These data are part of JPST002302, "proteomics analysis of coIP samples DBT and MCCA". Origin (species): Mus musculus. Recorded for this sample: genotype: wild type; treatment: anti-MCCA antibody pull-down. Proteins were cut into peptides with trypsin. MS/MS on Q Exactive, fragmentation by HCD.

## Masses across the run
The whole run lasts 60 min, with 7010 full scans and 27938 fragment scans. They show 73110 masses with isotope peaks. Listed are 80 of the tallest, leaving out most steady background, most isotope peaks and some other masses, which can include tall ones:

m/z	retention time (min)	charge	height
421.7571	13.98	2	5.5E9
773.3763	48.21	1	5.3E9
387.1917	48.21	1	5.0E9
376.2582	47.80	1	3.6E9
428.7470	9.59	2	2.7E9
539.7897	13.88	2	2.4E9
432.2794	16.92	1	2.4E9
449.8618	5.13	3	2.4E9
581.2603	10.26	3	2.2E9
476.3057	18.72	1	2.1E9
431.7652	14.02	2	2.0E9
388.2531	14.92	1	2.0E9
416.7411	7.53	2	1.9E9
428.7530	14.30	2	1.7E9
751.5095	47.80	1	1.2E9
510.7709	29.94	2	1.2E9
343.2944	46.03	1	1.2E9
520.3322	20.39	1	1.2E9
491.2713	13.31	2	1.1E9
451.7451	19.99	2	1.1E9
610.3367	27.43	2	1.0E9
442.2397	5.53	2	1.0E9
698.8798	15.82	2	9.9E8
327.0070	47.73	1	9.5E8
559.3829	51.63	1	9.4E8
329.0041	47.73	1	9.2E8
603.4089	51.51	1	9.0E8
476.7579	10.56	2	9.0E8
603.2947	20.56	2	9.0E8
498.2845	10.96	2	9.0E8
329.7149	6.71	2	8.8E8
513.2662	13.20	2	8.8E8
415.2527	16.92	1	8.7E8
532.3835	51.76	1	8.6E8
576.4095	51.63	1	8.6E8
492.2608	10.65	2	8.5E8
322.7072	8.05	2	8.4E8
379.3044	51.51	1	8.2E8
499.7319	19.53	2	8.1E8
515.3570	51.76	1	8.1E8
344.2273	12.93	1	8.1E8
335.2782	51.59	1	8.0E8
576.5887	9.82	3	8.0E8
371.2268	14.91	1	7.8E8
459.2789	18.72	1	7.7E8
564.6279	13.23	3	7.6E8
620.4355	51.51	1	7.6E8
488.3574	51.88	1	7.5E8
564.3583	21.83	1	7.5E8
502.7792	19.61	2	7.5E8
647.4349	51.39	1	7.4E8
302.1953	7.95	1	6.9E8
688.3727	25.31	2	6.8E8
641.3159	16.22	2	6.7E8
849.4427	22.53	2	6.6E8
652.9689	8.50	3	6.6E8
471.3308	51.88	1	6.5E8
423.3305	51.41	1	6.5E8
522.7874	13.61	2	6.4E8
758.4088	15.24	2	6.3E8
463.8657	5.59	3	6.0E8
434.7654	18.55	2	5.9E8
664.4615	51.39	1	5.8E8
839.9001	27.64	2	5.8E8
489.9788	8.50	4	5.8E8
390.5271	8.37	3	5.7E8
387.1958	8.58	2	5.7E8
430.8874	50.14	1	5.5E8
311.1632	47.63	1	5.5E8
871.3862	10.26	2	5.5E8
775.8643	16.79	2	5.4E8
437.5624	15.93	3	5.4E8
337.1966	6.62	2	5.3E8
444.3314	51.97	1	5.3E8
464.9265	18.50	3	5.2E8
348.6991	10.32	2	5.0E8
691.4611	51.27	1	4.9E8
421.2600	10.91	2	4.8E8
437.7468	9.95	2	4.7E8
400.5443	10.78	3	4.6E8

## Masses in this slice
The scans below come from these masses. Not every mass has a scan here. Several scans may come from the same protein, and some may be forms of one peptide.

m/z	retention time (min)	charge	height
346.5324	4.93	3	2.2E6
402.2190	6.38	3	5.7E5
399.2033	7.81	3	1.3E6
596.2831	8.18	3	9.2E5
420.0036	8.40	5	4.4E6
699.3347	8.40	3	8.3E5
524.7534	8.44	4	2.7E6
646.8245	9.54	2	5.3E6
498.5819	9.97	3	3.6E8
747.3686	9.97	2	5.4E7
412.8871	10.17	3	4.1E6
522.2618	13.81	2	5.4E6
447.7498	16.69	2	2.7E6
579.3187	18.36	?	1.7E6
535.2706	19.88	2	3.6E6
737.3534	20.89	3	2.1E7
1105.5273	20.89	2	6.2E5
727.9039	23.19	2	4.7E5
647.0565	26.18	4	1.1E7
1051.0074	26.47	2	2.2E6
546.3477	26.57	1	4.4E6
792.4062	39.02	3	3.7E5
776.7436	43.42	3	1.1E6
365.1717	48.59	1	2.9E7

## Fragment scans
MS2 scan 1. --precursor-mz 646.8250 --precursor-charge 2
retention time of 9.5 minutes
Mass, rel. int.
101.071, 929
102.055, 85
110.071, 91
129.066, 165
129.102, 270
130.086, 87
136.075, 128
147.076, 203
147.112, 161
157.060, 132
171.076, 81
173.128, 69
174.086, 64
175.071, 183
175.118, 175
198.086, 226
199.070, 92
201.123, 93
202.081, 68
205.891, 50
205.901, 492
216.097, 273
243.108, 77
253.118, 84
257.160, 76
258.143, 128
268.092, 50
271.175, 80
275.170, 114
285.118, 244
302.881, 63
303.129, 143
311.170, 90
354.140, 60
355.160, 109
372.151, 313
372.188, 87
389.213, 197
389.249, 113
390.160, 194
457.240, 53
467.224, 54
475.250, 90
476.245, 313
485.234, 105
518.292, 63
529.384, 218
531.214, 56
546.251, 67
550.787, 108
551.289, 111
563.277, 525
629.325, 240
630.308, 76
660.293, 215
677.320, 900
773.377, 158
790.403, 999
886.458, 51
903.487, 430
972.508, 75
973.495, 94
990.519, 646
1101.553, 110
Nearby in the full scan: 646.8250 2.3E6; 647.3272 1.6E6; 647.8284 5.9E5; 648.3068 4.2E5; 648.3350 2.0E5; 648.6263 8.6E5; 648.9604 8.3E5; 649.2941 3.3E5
Fragment matches: 147.11 y1; 275.17 y2; 389.21 y3; 476.25 y4; 563.28 y5; 677.32 y6; 790.40 y7; 903.49 y8; 990.52 y9; 175.07 b2; 303.13 b3; 390.16 b4; 129.10 y1-H2O; 130.09 y1-NH3; 257.16 y2-H2O; 258.14 y2-NH3; 372.19 y3-NH3; 546.25 y5-NH3; 660.29 y6-NH3; 773.38 y7-NH3; 886.46 y8-NH3; 972.51 y9-H2O; 973.50 y9-NH3; 1101.55 y10-NH3; 550.79 y10-H2O++; 157.06 b2-H2O; 285.12 b3-H2O; 372.15 b4-H2O; 485.23 b5-H2O; 147.08 a2; 173.13 internal SL-CO; 174.09 internal NS-CO; 198.09 internal SQ-H2O; 201.12 internal SL; 202.08 internal NS; 216.10 internal SQ; 243.11 internal NQ; 101.07 Imm-Q; 551.29 y10-H2O++ isotope
Ranking:
#1 SSQSLLNSSNQK: 99%

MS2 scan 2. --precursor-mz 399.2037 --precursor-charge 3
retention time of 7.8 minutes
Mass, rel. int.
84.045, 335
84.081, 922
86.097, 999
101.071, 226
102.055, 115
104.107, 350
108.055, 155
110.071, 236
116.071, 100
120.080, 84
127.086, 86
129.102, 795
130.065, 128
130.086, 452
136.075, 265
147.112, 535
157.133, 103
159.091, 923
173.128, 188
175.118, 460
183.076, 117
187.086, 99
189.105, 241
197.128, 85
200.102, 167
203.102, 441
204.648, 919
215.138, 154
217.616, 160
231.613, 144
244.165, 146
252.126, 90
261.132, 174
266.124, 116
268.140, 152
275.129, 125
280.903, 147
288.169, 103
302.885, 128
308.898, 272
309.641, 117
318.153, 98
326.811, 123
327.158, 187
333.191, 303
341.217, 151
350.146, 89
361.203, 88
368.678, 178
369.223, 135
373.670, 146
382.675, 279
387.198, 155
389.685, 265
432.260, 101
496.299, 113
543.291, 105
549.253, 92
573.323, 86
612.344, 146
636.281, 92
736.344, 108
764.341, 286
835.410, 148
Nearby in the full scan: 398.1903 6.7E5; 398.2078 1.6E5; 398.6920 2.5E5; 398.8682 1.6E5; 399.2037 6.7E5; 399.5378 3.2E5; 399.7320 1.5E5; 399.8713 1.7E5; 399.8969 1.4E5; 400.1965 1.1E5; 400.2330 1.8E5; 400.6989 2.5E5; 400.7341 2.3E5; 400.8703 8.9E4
Fragment matches: 147.11 y1; 333.19 y2; 432.26 y3; 268.14 b2; 203.10 b3++; 231.61 b4++; 549.25 b5; 275.13 b5++; 636.28 b6; 764.34 b7; 382.68 b7++; 129.10 y1-H2O; 130.09 y1-NH3; 543.29 y4-NH3; 387.20 y7-H2O++; 266.12 b5-H2O++; 309.64 b6-H2O++; 373.67 b7-H2O++; 84.05 a1; 736.34 a7; 84.08 Imm-K-NH3; 101.07 Imm-Q; 110.07 Imm-H; 159.09 Imm-W
Ranking:
#1 [Gln->pyro-Glu]-QRHGSSQVWK: 99%

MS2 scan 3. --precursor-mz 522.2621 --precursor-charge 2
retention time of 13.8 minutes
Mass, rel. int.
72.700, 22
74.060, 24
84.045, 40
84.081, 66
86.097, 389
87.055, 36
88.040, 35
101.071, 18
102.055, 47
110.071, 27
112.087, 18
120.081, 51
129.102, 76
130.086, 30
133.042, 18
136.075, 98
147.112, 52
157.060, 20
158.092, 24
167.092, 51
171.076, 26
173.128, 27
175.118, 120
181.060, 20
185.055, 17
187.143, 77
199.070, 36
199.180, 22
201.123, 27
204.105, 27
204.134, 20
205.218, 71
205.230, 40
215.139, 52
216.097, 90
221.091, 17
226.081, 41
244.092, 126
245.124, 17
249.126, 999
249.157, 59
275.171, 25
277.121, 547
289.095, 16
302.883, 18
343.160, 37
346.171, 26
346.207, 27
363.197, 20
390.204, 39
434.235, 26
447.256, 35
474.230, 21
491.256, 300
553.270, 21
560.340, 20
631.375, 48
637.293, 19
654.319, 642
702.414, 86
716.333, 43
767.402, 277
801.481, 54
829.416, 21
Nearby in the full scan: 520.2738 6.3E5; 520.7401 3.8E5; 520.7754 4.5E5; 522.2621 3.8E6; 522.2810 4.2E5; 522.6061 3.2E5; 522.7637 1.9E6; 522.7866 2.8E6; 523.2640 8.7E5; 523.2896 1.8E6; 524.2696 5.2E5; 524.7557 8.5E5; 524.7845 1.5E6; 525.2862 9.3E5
Fragment matches: 147.11 y1; 491.26 y4; 654.32 y5; 767.40 y6; 277.12 b2; 390.20 b3; 553.27 b4; 129.10 y1-H2O; 130.09 y1-NH3; 474.23 y4-NH3; 637.29 y5-NH3; 102.06 a1; 249.13 a2; 84.05 Imm-E-H2O; 84.08 Imm-K-NH3; 86.10 Imm-L/I; 120.08 Imm-F; 133.04 Imm-C(cam); 136.08 Imm-Y
Ranking:
#1 EFIYAC[Carbamidomethyl]LK: 75%
#2 another sequence or form: 25%
Likely interfering peptide: NEVAALTAAGK/2 at m/z 522.79, with 204.13 y2; 244.09 b2; 275.17 y3; 343.16 b3; 346.21 y4; 447.26 y5; 560.34 y6; 631.38 y7; 702.41 y8; 801.48 y9

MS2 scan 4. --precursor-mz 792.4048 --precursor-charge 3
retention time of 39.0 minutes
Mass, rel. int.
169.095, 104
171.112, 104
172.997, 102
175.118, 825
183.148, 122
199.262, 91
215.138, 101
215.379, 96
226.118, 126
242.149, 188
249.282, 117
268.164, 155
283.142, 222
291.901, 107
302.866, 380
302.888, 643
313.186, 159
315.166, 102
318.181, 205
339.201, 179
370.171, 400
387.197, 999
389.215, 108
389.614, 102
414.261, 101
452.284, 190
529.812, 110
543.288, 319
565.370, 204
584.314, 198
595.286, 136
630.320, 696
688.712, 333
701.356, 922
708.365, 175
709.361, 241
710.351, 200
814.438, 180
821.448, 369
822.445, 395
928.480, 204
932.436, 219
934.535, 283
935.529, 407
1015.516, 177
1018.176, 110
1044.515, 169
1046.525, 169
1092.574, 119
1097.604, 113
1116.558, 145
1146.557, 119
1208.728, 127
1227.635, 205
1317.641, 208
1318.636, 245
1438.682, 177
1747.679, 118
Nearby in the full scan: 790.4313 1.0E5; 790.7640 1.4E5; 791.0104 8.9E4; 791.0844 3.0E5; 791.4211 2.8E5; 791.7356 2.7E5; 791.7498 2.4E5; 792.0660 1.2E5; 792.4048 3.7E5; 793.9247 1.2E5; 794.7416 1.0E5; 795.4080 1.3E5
Fragment matches: 175.12 y1; 387.20 y3; 543.29 y5; 630.32 y6; 701.36 y7; 814.44 y8; 928.48 y9; 1015.52 y10; 1146.56 y11; 370.17 y3-NH3; 315.17 internal SNL; 339.20 internal PQL; 452.28 internal PQLL; 565.37 internal PQLLI
Ranking:
#1 GQC[Carbamidomethyl]PQLLIYRMSNLASGVPDR: 90%

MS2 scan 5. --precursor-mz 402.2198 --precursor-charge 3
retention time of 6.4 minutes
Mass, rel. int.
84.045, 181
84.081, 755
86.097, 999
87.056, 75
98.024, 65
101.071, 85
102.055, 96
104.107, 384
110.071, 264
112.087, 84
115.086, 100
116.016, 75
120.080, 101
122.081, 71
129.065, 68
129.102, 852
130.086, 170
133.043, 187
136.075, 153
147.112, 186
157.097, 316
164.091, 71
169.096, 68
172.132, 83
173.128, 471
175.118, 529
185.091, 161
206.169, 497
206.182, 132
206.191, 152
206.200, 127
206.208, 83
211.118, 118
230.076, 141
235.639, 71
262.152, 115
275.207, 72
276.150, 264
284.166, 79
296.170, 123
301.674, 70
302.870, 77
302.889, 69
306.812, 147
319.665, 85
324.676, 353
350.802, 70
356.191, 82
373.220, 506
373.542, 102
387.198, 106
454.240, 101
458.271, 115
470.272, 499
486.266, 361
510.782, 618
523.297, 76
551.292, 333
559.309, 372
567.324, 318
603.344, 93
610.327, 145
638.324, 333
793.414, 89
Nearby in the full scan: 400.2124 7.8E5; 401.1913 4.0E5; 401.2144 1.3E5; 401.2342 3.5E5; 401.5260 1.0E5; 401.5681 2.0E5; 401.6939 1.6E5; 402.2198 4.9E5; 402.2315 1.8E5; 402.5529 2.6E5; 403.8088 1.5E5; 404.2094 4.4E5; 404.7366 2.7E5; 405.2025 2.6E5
Fragment matches: 175.12 y1; 373.22 y3; 470.27 y4; 235.64 y4++; 567.32 y5; 284.17 y5++; 793.41 y7; 510.78 y9++; 559.31 y10++; 185.09 b2; 638.32 b6; 319.67 b6++; 356.19 y3-NH3; 157.10 a2; 610.33 a6; 454.24 internal ARPE; 551.29 internal PARPE; 84.05 Imm-E-H2O; 102.06 Imm-E; 112.09 Imm-R-NH3
Ranking:
#1 SPARPEPPPTR: 99%

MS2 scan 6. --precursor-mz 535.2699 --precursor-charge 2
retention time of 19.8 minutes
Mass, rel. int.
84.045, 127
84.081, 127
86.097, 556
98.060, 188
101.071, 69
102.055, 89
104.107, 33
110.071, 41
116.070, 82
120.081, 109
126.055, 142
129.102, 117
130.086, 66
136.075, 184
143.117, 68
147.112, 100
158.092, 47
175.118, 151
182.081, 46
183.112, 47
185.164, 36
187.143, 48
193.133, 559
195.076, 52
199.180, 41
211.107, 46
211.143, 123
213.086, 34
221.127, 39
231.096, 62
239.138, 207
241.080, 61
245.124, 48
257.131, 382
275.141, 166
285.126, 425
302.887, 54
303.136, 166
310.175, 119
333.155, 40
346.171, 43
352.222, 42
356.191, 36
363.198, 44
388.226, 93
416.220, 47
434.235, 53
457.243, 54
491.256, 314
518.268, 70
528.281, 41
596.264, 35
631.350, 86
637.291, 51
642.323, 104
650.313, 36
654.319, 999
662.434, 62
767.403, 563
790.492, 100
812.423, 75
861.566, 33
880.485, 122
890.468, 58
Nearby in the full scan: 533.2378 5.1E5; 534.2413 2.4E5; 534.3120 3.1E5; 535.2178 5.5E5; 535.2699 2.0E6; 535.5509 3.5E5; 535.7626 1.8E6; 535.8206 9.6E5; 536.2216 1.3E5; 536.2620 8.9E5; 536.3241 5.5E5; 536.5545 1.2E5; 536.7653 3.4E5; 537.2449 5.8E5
Fragment matches: 147.11 y1; 491.26 y4; 654.32 y5; 767.40 y6; 303.14 b2; 416.22 b3; 650.31 b5; 129.10 y1-H2O; 130.09 y1-NH3; 637.29 y5-NH3; 285.13 b2-H2O; 275.14 a2; 388.23 a3; 84.05 Imm-E-H2O; 84.08 Imm-K-NH3; 86.10 Imm-L/I; 102.06 Imm-E; 120.08 Imm-F; 136.08 Imm-Y
Ranking:
#1 [Delta:H(2)C(2)]-EFIYAC[Carbamidomethyl]LK: 75%
#2 another sequence or form: 25%

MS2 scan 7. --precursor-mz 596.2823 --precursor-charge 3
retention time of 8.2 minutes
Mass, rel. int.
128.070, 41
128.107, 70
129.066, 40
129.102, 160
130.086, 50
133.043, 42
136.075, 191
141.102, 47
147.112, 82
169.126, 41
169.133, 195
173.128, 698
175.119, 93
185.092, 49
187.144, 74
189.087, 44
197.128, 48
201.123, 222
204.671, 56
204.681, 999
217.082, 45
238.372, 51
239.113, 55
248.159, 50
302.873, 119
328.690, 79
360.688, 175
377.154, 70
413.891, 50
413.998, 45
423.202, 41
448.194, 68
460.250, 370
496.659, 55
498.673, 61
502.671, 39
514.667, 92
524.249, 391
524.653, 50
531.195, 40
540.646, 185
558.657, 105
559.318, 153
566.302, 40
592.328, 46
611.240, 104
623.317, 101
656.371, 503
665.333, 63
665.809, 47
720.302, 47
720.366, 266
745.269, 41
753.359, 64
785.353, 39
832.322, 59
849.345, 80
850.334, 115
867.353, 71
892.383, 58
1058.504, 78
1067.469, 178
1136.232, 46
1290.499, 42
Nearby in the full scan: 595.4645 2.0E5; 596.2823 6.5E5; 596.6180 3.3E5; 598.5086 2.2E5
Fragment matches: 175.12 y1; 423.20 y3; 524.25 y4; 623.32 y5; 720.37 y6; 360.69 y6++; 665.81 y12++; 201.12 b2; 665.33 b6; 1067.47 b10; 460.25 y4-CH4SO; 559.32 y5-CH4SO; 656.37 y6-CH4SO; 328.69 y6-CH4SO++; 1058.50 y10-CH4SO; 785.35 y14-NH3++; 173.13 a2
Ranking:
#1 TVQQHAGETDPVTTM[Oxidation]R: 95%

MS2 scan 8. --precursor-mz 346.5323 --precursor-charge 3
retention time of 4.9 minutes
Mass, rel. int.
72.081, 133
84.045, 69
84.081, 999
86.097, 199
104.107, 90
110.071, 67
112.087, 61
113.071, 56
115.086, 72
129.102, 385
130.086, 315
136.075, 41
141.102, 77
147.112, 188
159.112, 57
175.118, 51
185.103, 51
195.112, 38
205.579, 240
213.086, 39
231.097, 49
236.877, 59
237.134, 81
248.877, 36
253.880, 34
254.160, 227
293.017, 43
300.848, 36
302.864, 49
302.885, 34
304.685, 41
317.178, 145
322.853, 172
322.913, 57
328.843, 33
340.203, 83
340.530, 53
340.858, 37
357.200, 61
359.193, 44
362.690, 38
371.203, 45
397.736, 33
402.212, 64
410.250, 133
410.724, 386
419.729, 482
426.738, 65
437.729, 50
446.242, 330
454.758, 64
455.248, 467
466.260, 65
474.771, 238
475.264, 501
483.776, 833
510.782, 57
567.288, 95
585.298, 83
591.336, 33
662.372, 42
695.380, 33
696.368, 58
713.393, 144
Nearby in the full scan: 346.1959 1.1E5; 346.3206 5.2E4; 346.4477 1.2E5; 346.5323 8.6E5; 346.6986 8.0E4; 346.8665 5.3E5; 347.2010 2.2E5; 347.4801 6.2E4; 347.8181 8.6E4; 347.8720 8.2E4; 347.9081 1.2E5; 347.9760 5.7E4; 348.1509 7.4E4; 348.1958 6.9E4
Fragment matches: 147.11 y1; 359.19 y3; 713.39 y6; 357.20 y6++; 483.78 y8++; 322.85 y8+++; 340.20 b6++; 446.24 b8++; 129.10 y1-H2O; 130.09 y1-NH3; 695.38 y6-H2O; 696.37 y6-NH3; 426.74 y7-NH3++; 474.77 y8-H2O++; 475.26 y8-NH3++; 662.37 b6-NH3; 437.73 b8-NH3++; 141.10 a2; 340.53 prec-H2O+++; 340.86 prec-NH3+++; 567.29 internal PTRPD; 84.08 Imm-K-NH3; 112.09 Imm-R-NH3
Ranking:
#1 APRPTRPDK: 98%

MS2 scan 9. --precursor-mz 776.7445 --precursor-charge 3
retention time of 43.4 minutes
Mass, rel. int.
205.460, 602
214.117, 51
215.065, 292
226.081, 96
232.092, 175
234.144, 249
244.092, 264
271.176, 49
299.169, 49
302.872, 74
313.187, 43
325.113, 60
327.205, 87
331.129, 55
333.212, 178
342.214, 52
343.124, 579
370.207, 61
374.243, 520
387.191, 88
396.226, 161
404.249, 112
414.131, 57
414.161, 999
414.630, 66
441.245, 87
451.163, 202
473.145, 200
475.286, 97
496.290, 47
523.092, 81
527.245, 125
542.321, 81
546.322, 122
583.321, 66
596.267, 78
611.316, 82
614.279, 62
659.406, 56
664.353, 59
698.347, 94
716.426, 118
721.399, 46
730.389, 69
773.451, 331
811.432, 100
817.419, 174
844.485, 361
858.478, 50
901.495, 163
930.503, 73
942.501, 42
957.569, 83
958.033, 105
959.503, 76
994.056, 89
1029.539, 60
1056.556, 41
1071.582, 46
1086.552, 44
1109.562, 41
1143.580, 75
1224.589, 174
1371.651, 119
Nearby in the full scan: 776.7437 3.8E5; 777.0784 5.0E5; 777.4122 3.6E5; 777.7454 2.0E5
Fragment matches: 234.14 y2; 333.21 y3; 404.25 y4; 475.29 y5; 546.32 y6; 659.41 y7; 716.43 y8; 773.45 y9; 844.49 y10; 957.57 y11
Ranking:
#1 M[Oxidation]GDQALSFLKDFLAGGIAAAVSK selected as M+2: 90%

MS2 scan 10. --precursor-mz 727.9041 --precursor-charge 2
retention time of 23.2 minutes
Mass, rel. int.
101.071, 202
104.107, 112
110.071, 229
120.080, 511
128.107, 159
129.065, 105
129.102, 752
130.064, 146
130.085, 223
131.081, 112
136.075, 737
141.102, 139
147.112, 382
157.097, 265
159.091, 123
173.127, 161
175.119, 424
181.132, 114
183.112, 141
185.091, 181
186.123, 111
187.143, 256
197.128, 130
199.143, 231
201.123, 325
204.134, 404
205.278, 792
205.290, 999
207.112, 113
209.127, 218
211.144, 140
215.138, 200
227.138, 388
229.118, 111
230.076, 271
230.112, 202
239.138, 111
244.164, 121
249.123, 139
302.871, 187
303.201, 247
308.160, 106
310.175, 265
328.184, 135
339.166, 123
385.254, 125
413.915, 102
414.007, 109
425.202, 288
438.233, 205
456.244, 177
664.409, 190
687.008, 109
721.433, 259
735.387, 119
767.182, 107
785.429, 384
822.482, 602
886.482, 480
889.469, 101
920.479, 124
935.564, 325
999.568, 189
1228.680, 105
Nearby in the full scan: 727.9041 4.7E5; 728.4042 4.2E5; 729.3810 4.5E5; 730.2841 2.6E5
Fragment matches: 175.12 y1; 385.25 y3; 785.43 y7; 886.48 y8; 999.57 y9; 1228.68 y11; 227.14 b2; 328.18 b3; 456.24 b4; 664.41 y6-CH4SO; 721.43 y7-CH4SO; 822.48 y8-CH4SO; 935.56 y9-CH4SO; 209.13 b2-H2O; 310.18 b3-H2O; 438.23 b4-H2O; 128.11 a1; 199.14 a2; 101.07 Imm-Q
Ranking:
#1 [Acetyl]-LATQLTGPVM[Oxidation]PIR: 80%
#2 another sequence or form: 20%

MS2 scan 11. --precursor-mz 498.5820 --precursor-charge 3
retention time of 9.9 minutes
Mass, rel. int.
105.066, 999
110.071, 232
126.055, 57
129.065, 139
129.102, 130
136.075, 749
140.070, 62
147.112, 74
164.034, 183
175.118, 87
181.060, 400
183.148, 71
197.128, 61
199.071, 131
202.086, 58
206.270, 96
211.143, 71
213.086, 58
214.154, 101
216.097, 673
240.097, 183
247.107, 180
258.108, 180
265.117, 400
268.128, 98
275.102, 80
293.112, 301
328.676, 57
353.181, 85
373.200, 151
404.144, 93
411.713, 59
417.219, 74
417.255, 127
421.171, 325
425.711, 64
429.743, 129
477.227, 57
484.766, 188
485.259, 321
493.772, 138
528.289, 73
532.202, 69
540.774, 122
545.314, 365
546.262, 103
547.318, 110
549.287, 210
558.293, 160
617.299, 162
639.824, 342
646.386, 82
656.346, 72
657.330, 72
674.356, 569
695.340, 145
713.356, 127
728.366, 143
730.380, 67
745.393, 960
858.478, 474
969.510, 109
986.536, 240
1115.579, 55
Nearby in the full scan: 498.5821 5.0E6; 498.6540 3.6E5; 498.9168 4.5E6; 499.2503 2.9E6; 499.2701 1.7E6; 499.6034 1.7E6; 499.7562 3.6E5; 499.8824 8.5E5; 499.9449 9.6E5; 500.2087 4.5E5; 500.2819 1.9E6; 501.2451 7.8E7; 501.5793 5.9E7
Fragment matches: 147.11 y1; 417.26 y3; 545.31 y4; 674.36 y5; 745.39 y6; 373.20 y6++; 858.48 y7; 429.74 y7++; 986.54 y8; 493.77 y8++; 1115.58 y9; 558.29 y9++; 639.82 y10++; 216.10 b2; 129.10 y1-H2O; 528.29 y4-NH3; 656.35 y5-H2O; 657.33 y5-NH3; 328.68 y5-H2O++; 728.37 y6-NH3; 969.51 y8-NH3; 484.77 y8-H2O++; 485.26 y8-NH3++; 549.29 y9-H2O++; 695.34 y11-NH3++; 199.07 b2-NH3; 240.10 internal EQ-H2O; 258.11 internal EQ; 265.12 internal YE-CO; 275.10 internal YE-H2O; 293.11 internal YE; 421.17 internal QYE; 136.08 Imm-Y
Ranking:
#1 SQYEQLAEQNRK: 99%

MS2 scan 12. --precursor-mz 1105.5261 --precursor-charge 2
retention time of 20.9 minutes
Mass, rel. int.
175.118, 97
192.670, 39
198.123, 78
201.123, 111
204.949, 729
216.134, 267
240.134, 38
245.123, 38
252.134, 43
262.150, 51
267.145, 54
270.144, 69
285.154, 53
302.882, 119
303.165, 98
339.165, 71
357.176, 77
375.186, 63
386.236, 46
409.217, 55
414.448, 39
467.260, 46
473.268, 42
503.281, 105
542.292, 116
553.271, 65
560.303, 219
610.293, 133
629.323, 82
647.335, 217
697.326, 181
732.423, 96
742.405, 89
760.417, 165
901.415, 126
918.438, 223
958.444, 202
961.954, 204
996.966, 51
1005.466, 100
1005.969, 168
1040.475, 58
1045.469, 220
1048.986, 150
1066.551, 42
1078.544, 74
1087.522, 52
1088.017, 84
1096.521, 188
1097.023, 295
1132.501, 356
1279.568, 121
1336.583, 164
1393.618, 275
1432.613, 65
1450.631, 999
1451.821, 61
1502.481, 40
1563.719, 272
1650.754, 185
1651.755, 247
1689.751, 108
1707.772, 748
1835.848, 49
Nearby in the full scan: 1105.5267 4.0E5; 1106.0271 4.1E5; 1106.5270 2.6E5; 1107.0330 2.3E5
Fragment matches: 175.12 y1; 262.15 y2; 409.22 y3; 553.27 y5; 610.29 y6; 697.33 y7; 901.42 y9; 958.44 y10; 1045.47 y11; 1132.50 y12; 1279.57 y13; 1336.58 y14; 1393.62 y15; 1450.63 y16; 1563.72 y17; 1650.75 y18; 1707.77 y19; 1835.85 y20; 918.44 y20++; 961.95 y21++; 1005.47 y22++; 1048.99 y23++; 201.12 b2; 375.19 b4; 503.28 b5; 560.30 b6; 647.34 b7; 760.42 b8; 1078.54 b12; 245.12 y2-NH3; 1432.61 y16-H2O; 1689.75 y19-H2O; 996.97 y22-NH3++; 1040.48 y23-NH3++; 270.14 b3-H2O; 357.18 b4-H2O; 542.29 b6-H2O; 629.32 b7-H2O; 742.41 b8-H2O; 732.42 a8; 1096.52 prec-H2O++; 1097.02 prec-NH3++; 198.12 internal SK-H2O; 216.13 internal SK; 285.15 internal LGGG; 303.17 internal SSK; 386.24 internal KGSL; 1005.97 y22++ isotope; 1651.76 y18 isotope
Ranking:
#1 ISSSKGSLGGGFSSGGFSGGSFSR: 99%

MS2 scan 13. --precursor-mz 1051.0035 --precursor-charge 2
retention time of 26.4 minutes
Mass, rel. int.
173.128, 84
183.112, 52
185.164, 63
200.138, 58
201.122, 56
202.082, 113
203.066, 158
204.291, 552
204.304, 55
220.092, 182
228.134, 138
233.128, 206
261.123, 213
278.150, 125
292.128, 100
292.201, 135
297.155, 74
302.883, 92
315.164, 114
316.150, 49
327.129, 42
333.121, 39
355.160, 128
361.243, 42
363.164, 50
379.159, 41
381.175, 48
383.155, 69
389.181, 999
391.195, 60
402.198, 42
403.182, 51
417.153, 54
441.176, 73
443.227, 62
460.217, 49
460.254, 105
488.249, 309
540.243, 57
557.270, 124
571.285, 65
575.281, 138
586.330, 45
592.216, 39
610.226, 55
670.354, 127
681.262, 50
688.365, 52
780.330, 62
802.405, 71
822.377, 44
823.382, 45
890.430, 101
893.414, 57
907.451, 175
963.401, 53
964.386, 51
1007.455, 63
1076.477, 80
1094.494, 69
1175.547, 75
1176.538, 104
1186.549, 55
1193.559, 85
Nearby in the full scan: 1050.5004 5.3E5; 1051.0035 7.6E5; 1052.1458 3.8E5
Fragment matches: nothing assigned
Ranking: unknown

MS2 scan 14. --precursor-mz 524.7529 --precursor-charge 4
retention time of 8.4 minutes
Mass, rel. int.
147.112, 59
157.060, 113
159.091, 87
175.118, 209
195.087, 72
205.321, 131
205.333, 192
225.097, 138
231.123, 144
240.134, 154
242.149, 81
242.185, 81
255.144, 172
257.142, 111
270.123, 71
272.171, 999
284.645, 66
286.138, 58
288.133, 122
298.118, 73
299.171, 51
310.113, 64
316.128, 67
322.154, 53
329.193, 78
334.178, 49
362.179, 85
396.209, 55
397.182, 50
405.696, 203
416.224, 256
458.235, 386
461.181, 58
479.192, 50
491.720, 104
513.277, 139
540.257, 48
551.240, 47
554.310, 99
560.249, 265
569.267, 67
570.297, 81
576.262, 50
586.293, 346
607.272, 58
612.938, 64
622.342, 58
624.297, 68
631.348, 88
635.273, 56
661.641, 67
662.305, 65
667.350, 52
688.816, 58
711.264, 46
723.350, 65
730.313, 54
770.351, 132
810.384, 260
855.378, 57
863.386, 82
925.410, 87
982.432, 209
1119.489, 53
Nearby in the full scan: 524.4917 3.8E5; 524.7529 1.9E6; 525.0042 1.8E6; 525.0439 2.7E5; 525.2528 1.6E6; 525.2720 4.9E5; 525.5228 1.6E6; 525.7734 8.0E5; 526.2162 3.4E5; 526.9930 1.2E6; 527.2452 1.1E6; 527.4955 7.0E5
Fragment matches: 175.12 y1; 272.17 y2; 458.24 y4; 586.29 y5; 723.35 y6; 362.18 y6++; 810.38 y7; 405.70 y7++; 925.41 y8; 982.43 y9; 491.72 y9++; 1119.49 y10; 560.25 y10++; 624.30 y11++; 688.82 y12++; 770.35 y13++; 863.39 y14++; 661.64 y16+++; 242.19 b2; 255.14 y2-NH3; 569.27 y5-NH3; 284.65 y5-H2O++; 397.18 y7-NH3++; 551.24 y10-H2O++; 195.09 internal HG; 225.10 internal SH; 288.13 internal EW-CO; 298.12 internal EW-H2O; 310.11 internal HGN[Deamidated]; 316.13 internal EW; 461.18 internal EWY-H2O; 479.19 internal EWY; 159.09 Imm-W
Ranking:
#1 IKEWYEKHGN[Deamidated]SHQGEPR: 99%

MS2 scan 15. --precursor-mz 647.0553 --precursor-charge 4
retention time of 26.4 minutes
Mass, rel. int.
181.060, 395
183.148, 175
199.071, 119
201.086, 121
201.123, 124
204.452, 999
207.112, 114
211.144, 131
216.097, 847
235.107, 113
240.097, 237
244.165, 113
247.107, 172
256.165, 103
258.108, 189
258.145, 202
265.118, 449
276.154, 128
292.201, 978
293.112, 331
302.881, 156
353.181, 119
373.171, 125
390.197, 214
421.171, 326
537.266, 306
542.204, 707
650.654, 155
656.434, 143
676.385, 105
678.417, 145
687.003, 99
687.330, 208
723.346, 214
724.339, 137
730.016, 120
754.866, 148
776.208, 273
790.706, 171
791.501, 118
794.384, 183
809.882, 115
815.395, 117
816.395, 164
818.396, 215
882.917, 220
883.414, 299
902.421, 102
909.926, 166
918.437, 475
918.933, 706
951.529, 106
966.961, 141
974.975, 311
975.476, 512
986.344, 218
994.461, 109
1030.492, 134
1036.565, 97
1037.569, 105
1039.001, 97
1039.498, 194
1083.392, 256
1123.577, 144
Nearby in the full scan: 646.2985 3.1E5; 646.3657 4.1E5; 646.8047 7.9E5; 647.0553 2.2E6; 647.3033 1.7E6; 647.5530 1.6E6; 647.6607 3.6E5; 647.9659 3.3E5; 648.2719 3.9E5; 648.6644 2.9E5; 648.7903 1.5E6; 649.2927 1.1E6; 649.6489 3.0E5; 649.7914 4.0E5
Fragment matches: 276.15 y2; 390.20 y3; 537.27 y4; 723.35 y5; 794.38 y6; 994.46 y8; 818.40 y13++; 882.92 y14++; 918.44 y15++; 974.98 y16++; 1039.00 y17++; 216.10 b2; 258.15 y2-H2O; 373.17 y3-NH3; 809.88 y13-NH3++; 909.93 y15-NH3++; 1030.49 y17-NH3++; 199.07 b2-NH3; 421.17 internal QYE; 883.41 y14++ isotope; 918.93 y15++ isotope; 975.48 y16++ isotope; 1039.50 y17++ isotope
Ranking:
#1 SQYEQLAEQNRKDAEAWFNEK selected as M+1: 85%
#2 another sequence or form: 15%

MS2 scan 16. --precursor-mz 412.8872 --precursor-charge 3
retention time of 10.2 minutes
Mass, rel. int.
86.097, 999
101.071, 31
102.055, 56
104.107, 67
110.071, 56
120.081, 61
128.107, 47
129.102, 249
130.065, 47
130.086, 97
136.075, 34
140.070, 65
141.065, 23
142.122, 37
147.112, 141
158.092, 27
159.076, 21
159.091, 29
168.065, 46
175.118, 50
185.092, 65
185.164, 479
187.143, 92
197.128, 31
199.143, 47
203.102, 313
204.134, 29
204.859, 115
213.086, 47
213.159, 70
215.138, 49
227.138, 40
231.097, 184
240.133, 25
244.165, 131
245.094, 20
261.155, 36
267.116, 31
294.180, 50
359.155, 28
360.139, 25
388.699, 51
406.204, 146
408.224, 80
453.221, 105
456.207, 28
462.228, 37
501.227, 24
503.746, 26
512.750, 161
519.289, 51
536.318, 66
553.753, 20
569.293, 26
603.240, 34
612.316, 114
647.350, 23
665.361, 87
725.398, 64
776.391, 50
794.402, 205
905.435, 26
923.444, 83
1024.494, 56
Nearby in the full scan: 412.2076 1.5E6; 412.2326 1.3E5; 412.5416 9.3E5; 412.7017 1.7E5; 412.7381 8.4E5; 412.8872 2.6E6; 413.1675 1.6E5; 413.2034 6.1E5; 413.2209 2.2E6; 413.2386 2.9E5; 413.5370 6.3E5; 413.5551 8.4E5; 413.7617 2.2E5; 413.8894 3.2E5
Fragment matches: 147.11 y1; 294.18 y2; 408.22 y3; 536.32 y4; 665.36 y5; 794.40 y6; 923.44 y7; 462.23 y7++; 1024.49 y8; 512.75 y8++; 569.29 y9++; 213.16 b2; 129.10 y1-H2O; 130.09 y1-NH3; 519.29 y4-NH3; 647.35 y5-H2O; 776.39 y6-H2O; 388.70 y6-H2O++; 905.44 y7-H2O; 453.22 y7-H2O++; 503.75 y8-H2O++; 185.16 a2; 187.14 internal IT-CO; 197.13 internal IT-H2O; 203.10 internal TE-CO; 213.09 internal TE-H2O; 215.14 internal IT; 231.10 internal TE; 360.14 internal TEE; 501.23 internal EEKN; 86.10 Imm-L/I; 102.06 Imm-E; 120.08 Imm-F
Ranking:
#1 VITEEEKNFK: 99%
Likely interfering peptide: KDDPM[Oxidation]LLSSGR/3 at m/z 412.21, with 175.12 y1; 359.16 b3; 406.20 y4; 456.21 b4; 603.24 b5

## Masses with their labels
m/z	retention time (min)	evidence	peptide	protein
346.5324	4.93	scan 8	APRPTRPDK	Rpl15
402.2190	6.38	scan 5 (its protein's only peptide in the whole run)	SPARPEPPPTR	Neurl2 (rests on one peptide)
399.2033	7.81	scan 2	[Gln->pyro-Glu]-QRHGSSQVWK	FLG2 of Homo sapiens, a contaminant
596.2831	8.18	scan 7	TVQQHAGETDPVTTM[Oxidation]R	Hagh
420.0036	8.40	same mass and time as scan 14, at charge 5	IKEWYEKHGN[Deamidated]SHQGEPR	KRT10 of Homo sapiens (or a close relative), a contaminant
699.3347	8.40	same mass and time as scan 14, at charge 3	IKEWYEKHGN[Deamidated]SHQGEPR	KRT10 of Homo sapiens (or a close relative), a contaminant
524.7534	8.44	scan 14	IKEWYEKHGN[Deamidated]SHQGEPR	KRT10 of Homo sapiens (or a close relative), a contaminant
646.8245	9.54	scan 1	SSQSLLNSSNQK	a variant or close relative of Igkv8-30
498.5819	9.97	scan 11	SQYEQLAEQNRK	KRT10 of Homo sapiens (or a close relative), a contaminant
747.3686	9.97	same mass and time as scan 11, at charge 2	SQYEQLAEQNRK	KRT10 of Homo sapiens (or a close relative), a contaminant
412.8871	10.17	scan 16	VITEEEKNFK	Rpl13
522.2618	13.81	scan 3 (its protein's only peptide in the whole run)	EFIYAC[Carbamidomethyl]LK (uncertain)	Exoc6b, if the peptide is right (rests on one peptide)
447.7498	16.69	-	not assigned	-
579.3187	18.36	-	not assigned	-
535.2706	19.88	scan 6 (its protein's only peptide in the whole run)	[Delta:H(2)C(2)]-EFIYAC[Carbamidomethyl]LK (uncertain)	Exoc6b, if the peptide is right (rests on one peptide)
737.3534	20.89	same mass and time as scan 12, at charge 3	ISSSKGSLGGGFSSGGFSGGSFSR	KRT10 of Homo sapiens (or a close relative), a contaminant
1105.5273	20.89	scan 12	ISSSKGSLGGGFSSGGFSGGSFSR	KRT10 of Homo sapiens (or a close relative), a contaminant
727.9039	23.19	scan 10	[Acetyl]-LATQLTGPVM[Oxidation]PIR (uncertain)	Rpl13, if the peptide is right
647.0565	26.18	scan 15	SQYEQLAEQNRKDAEAWFNEK selected as M+1	KRT10 of Homo sapiens (or a close relative), a contaminant
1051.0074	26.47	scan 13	not assigned	-
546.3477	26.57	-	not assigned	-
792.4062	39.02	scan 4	GQC[Carbamidomethyl]PQLLIYRMSNLASGVPDR	Ig kappa chain V-II region 7S34.1 (P01630)
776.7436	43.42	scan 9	M[Oxidation]GDQALSFLKDFLAGGIAAAVSK selected as M+2	Slc25a4
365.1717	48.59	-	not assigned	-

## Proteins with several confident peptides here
- Scans 11, 12, 14 and 15: 4 peptides of Keratin, type I cytoskeletal 10 (KRT10, P13645, Homo sapiens), a common contaminant. These scans cover residues 36-59, 178-194 and 323-343 of its 584 residues.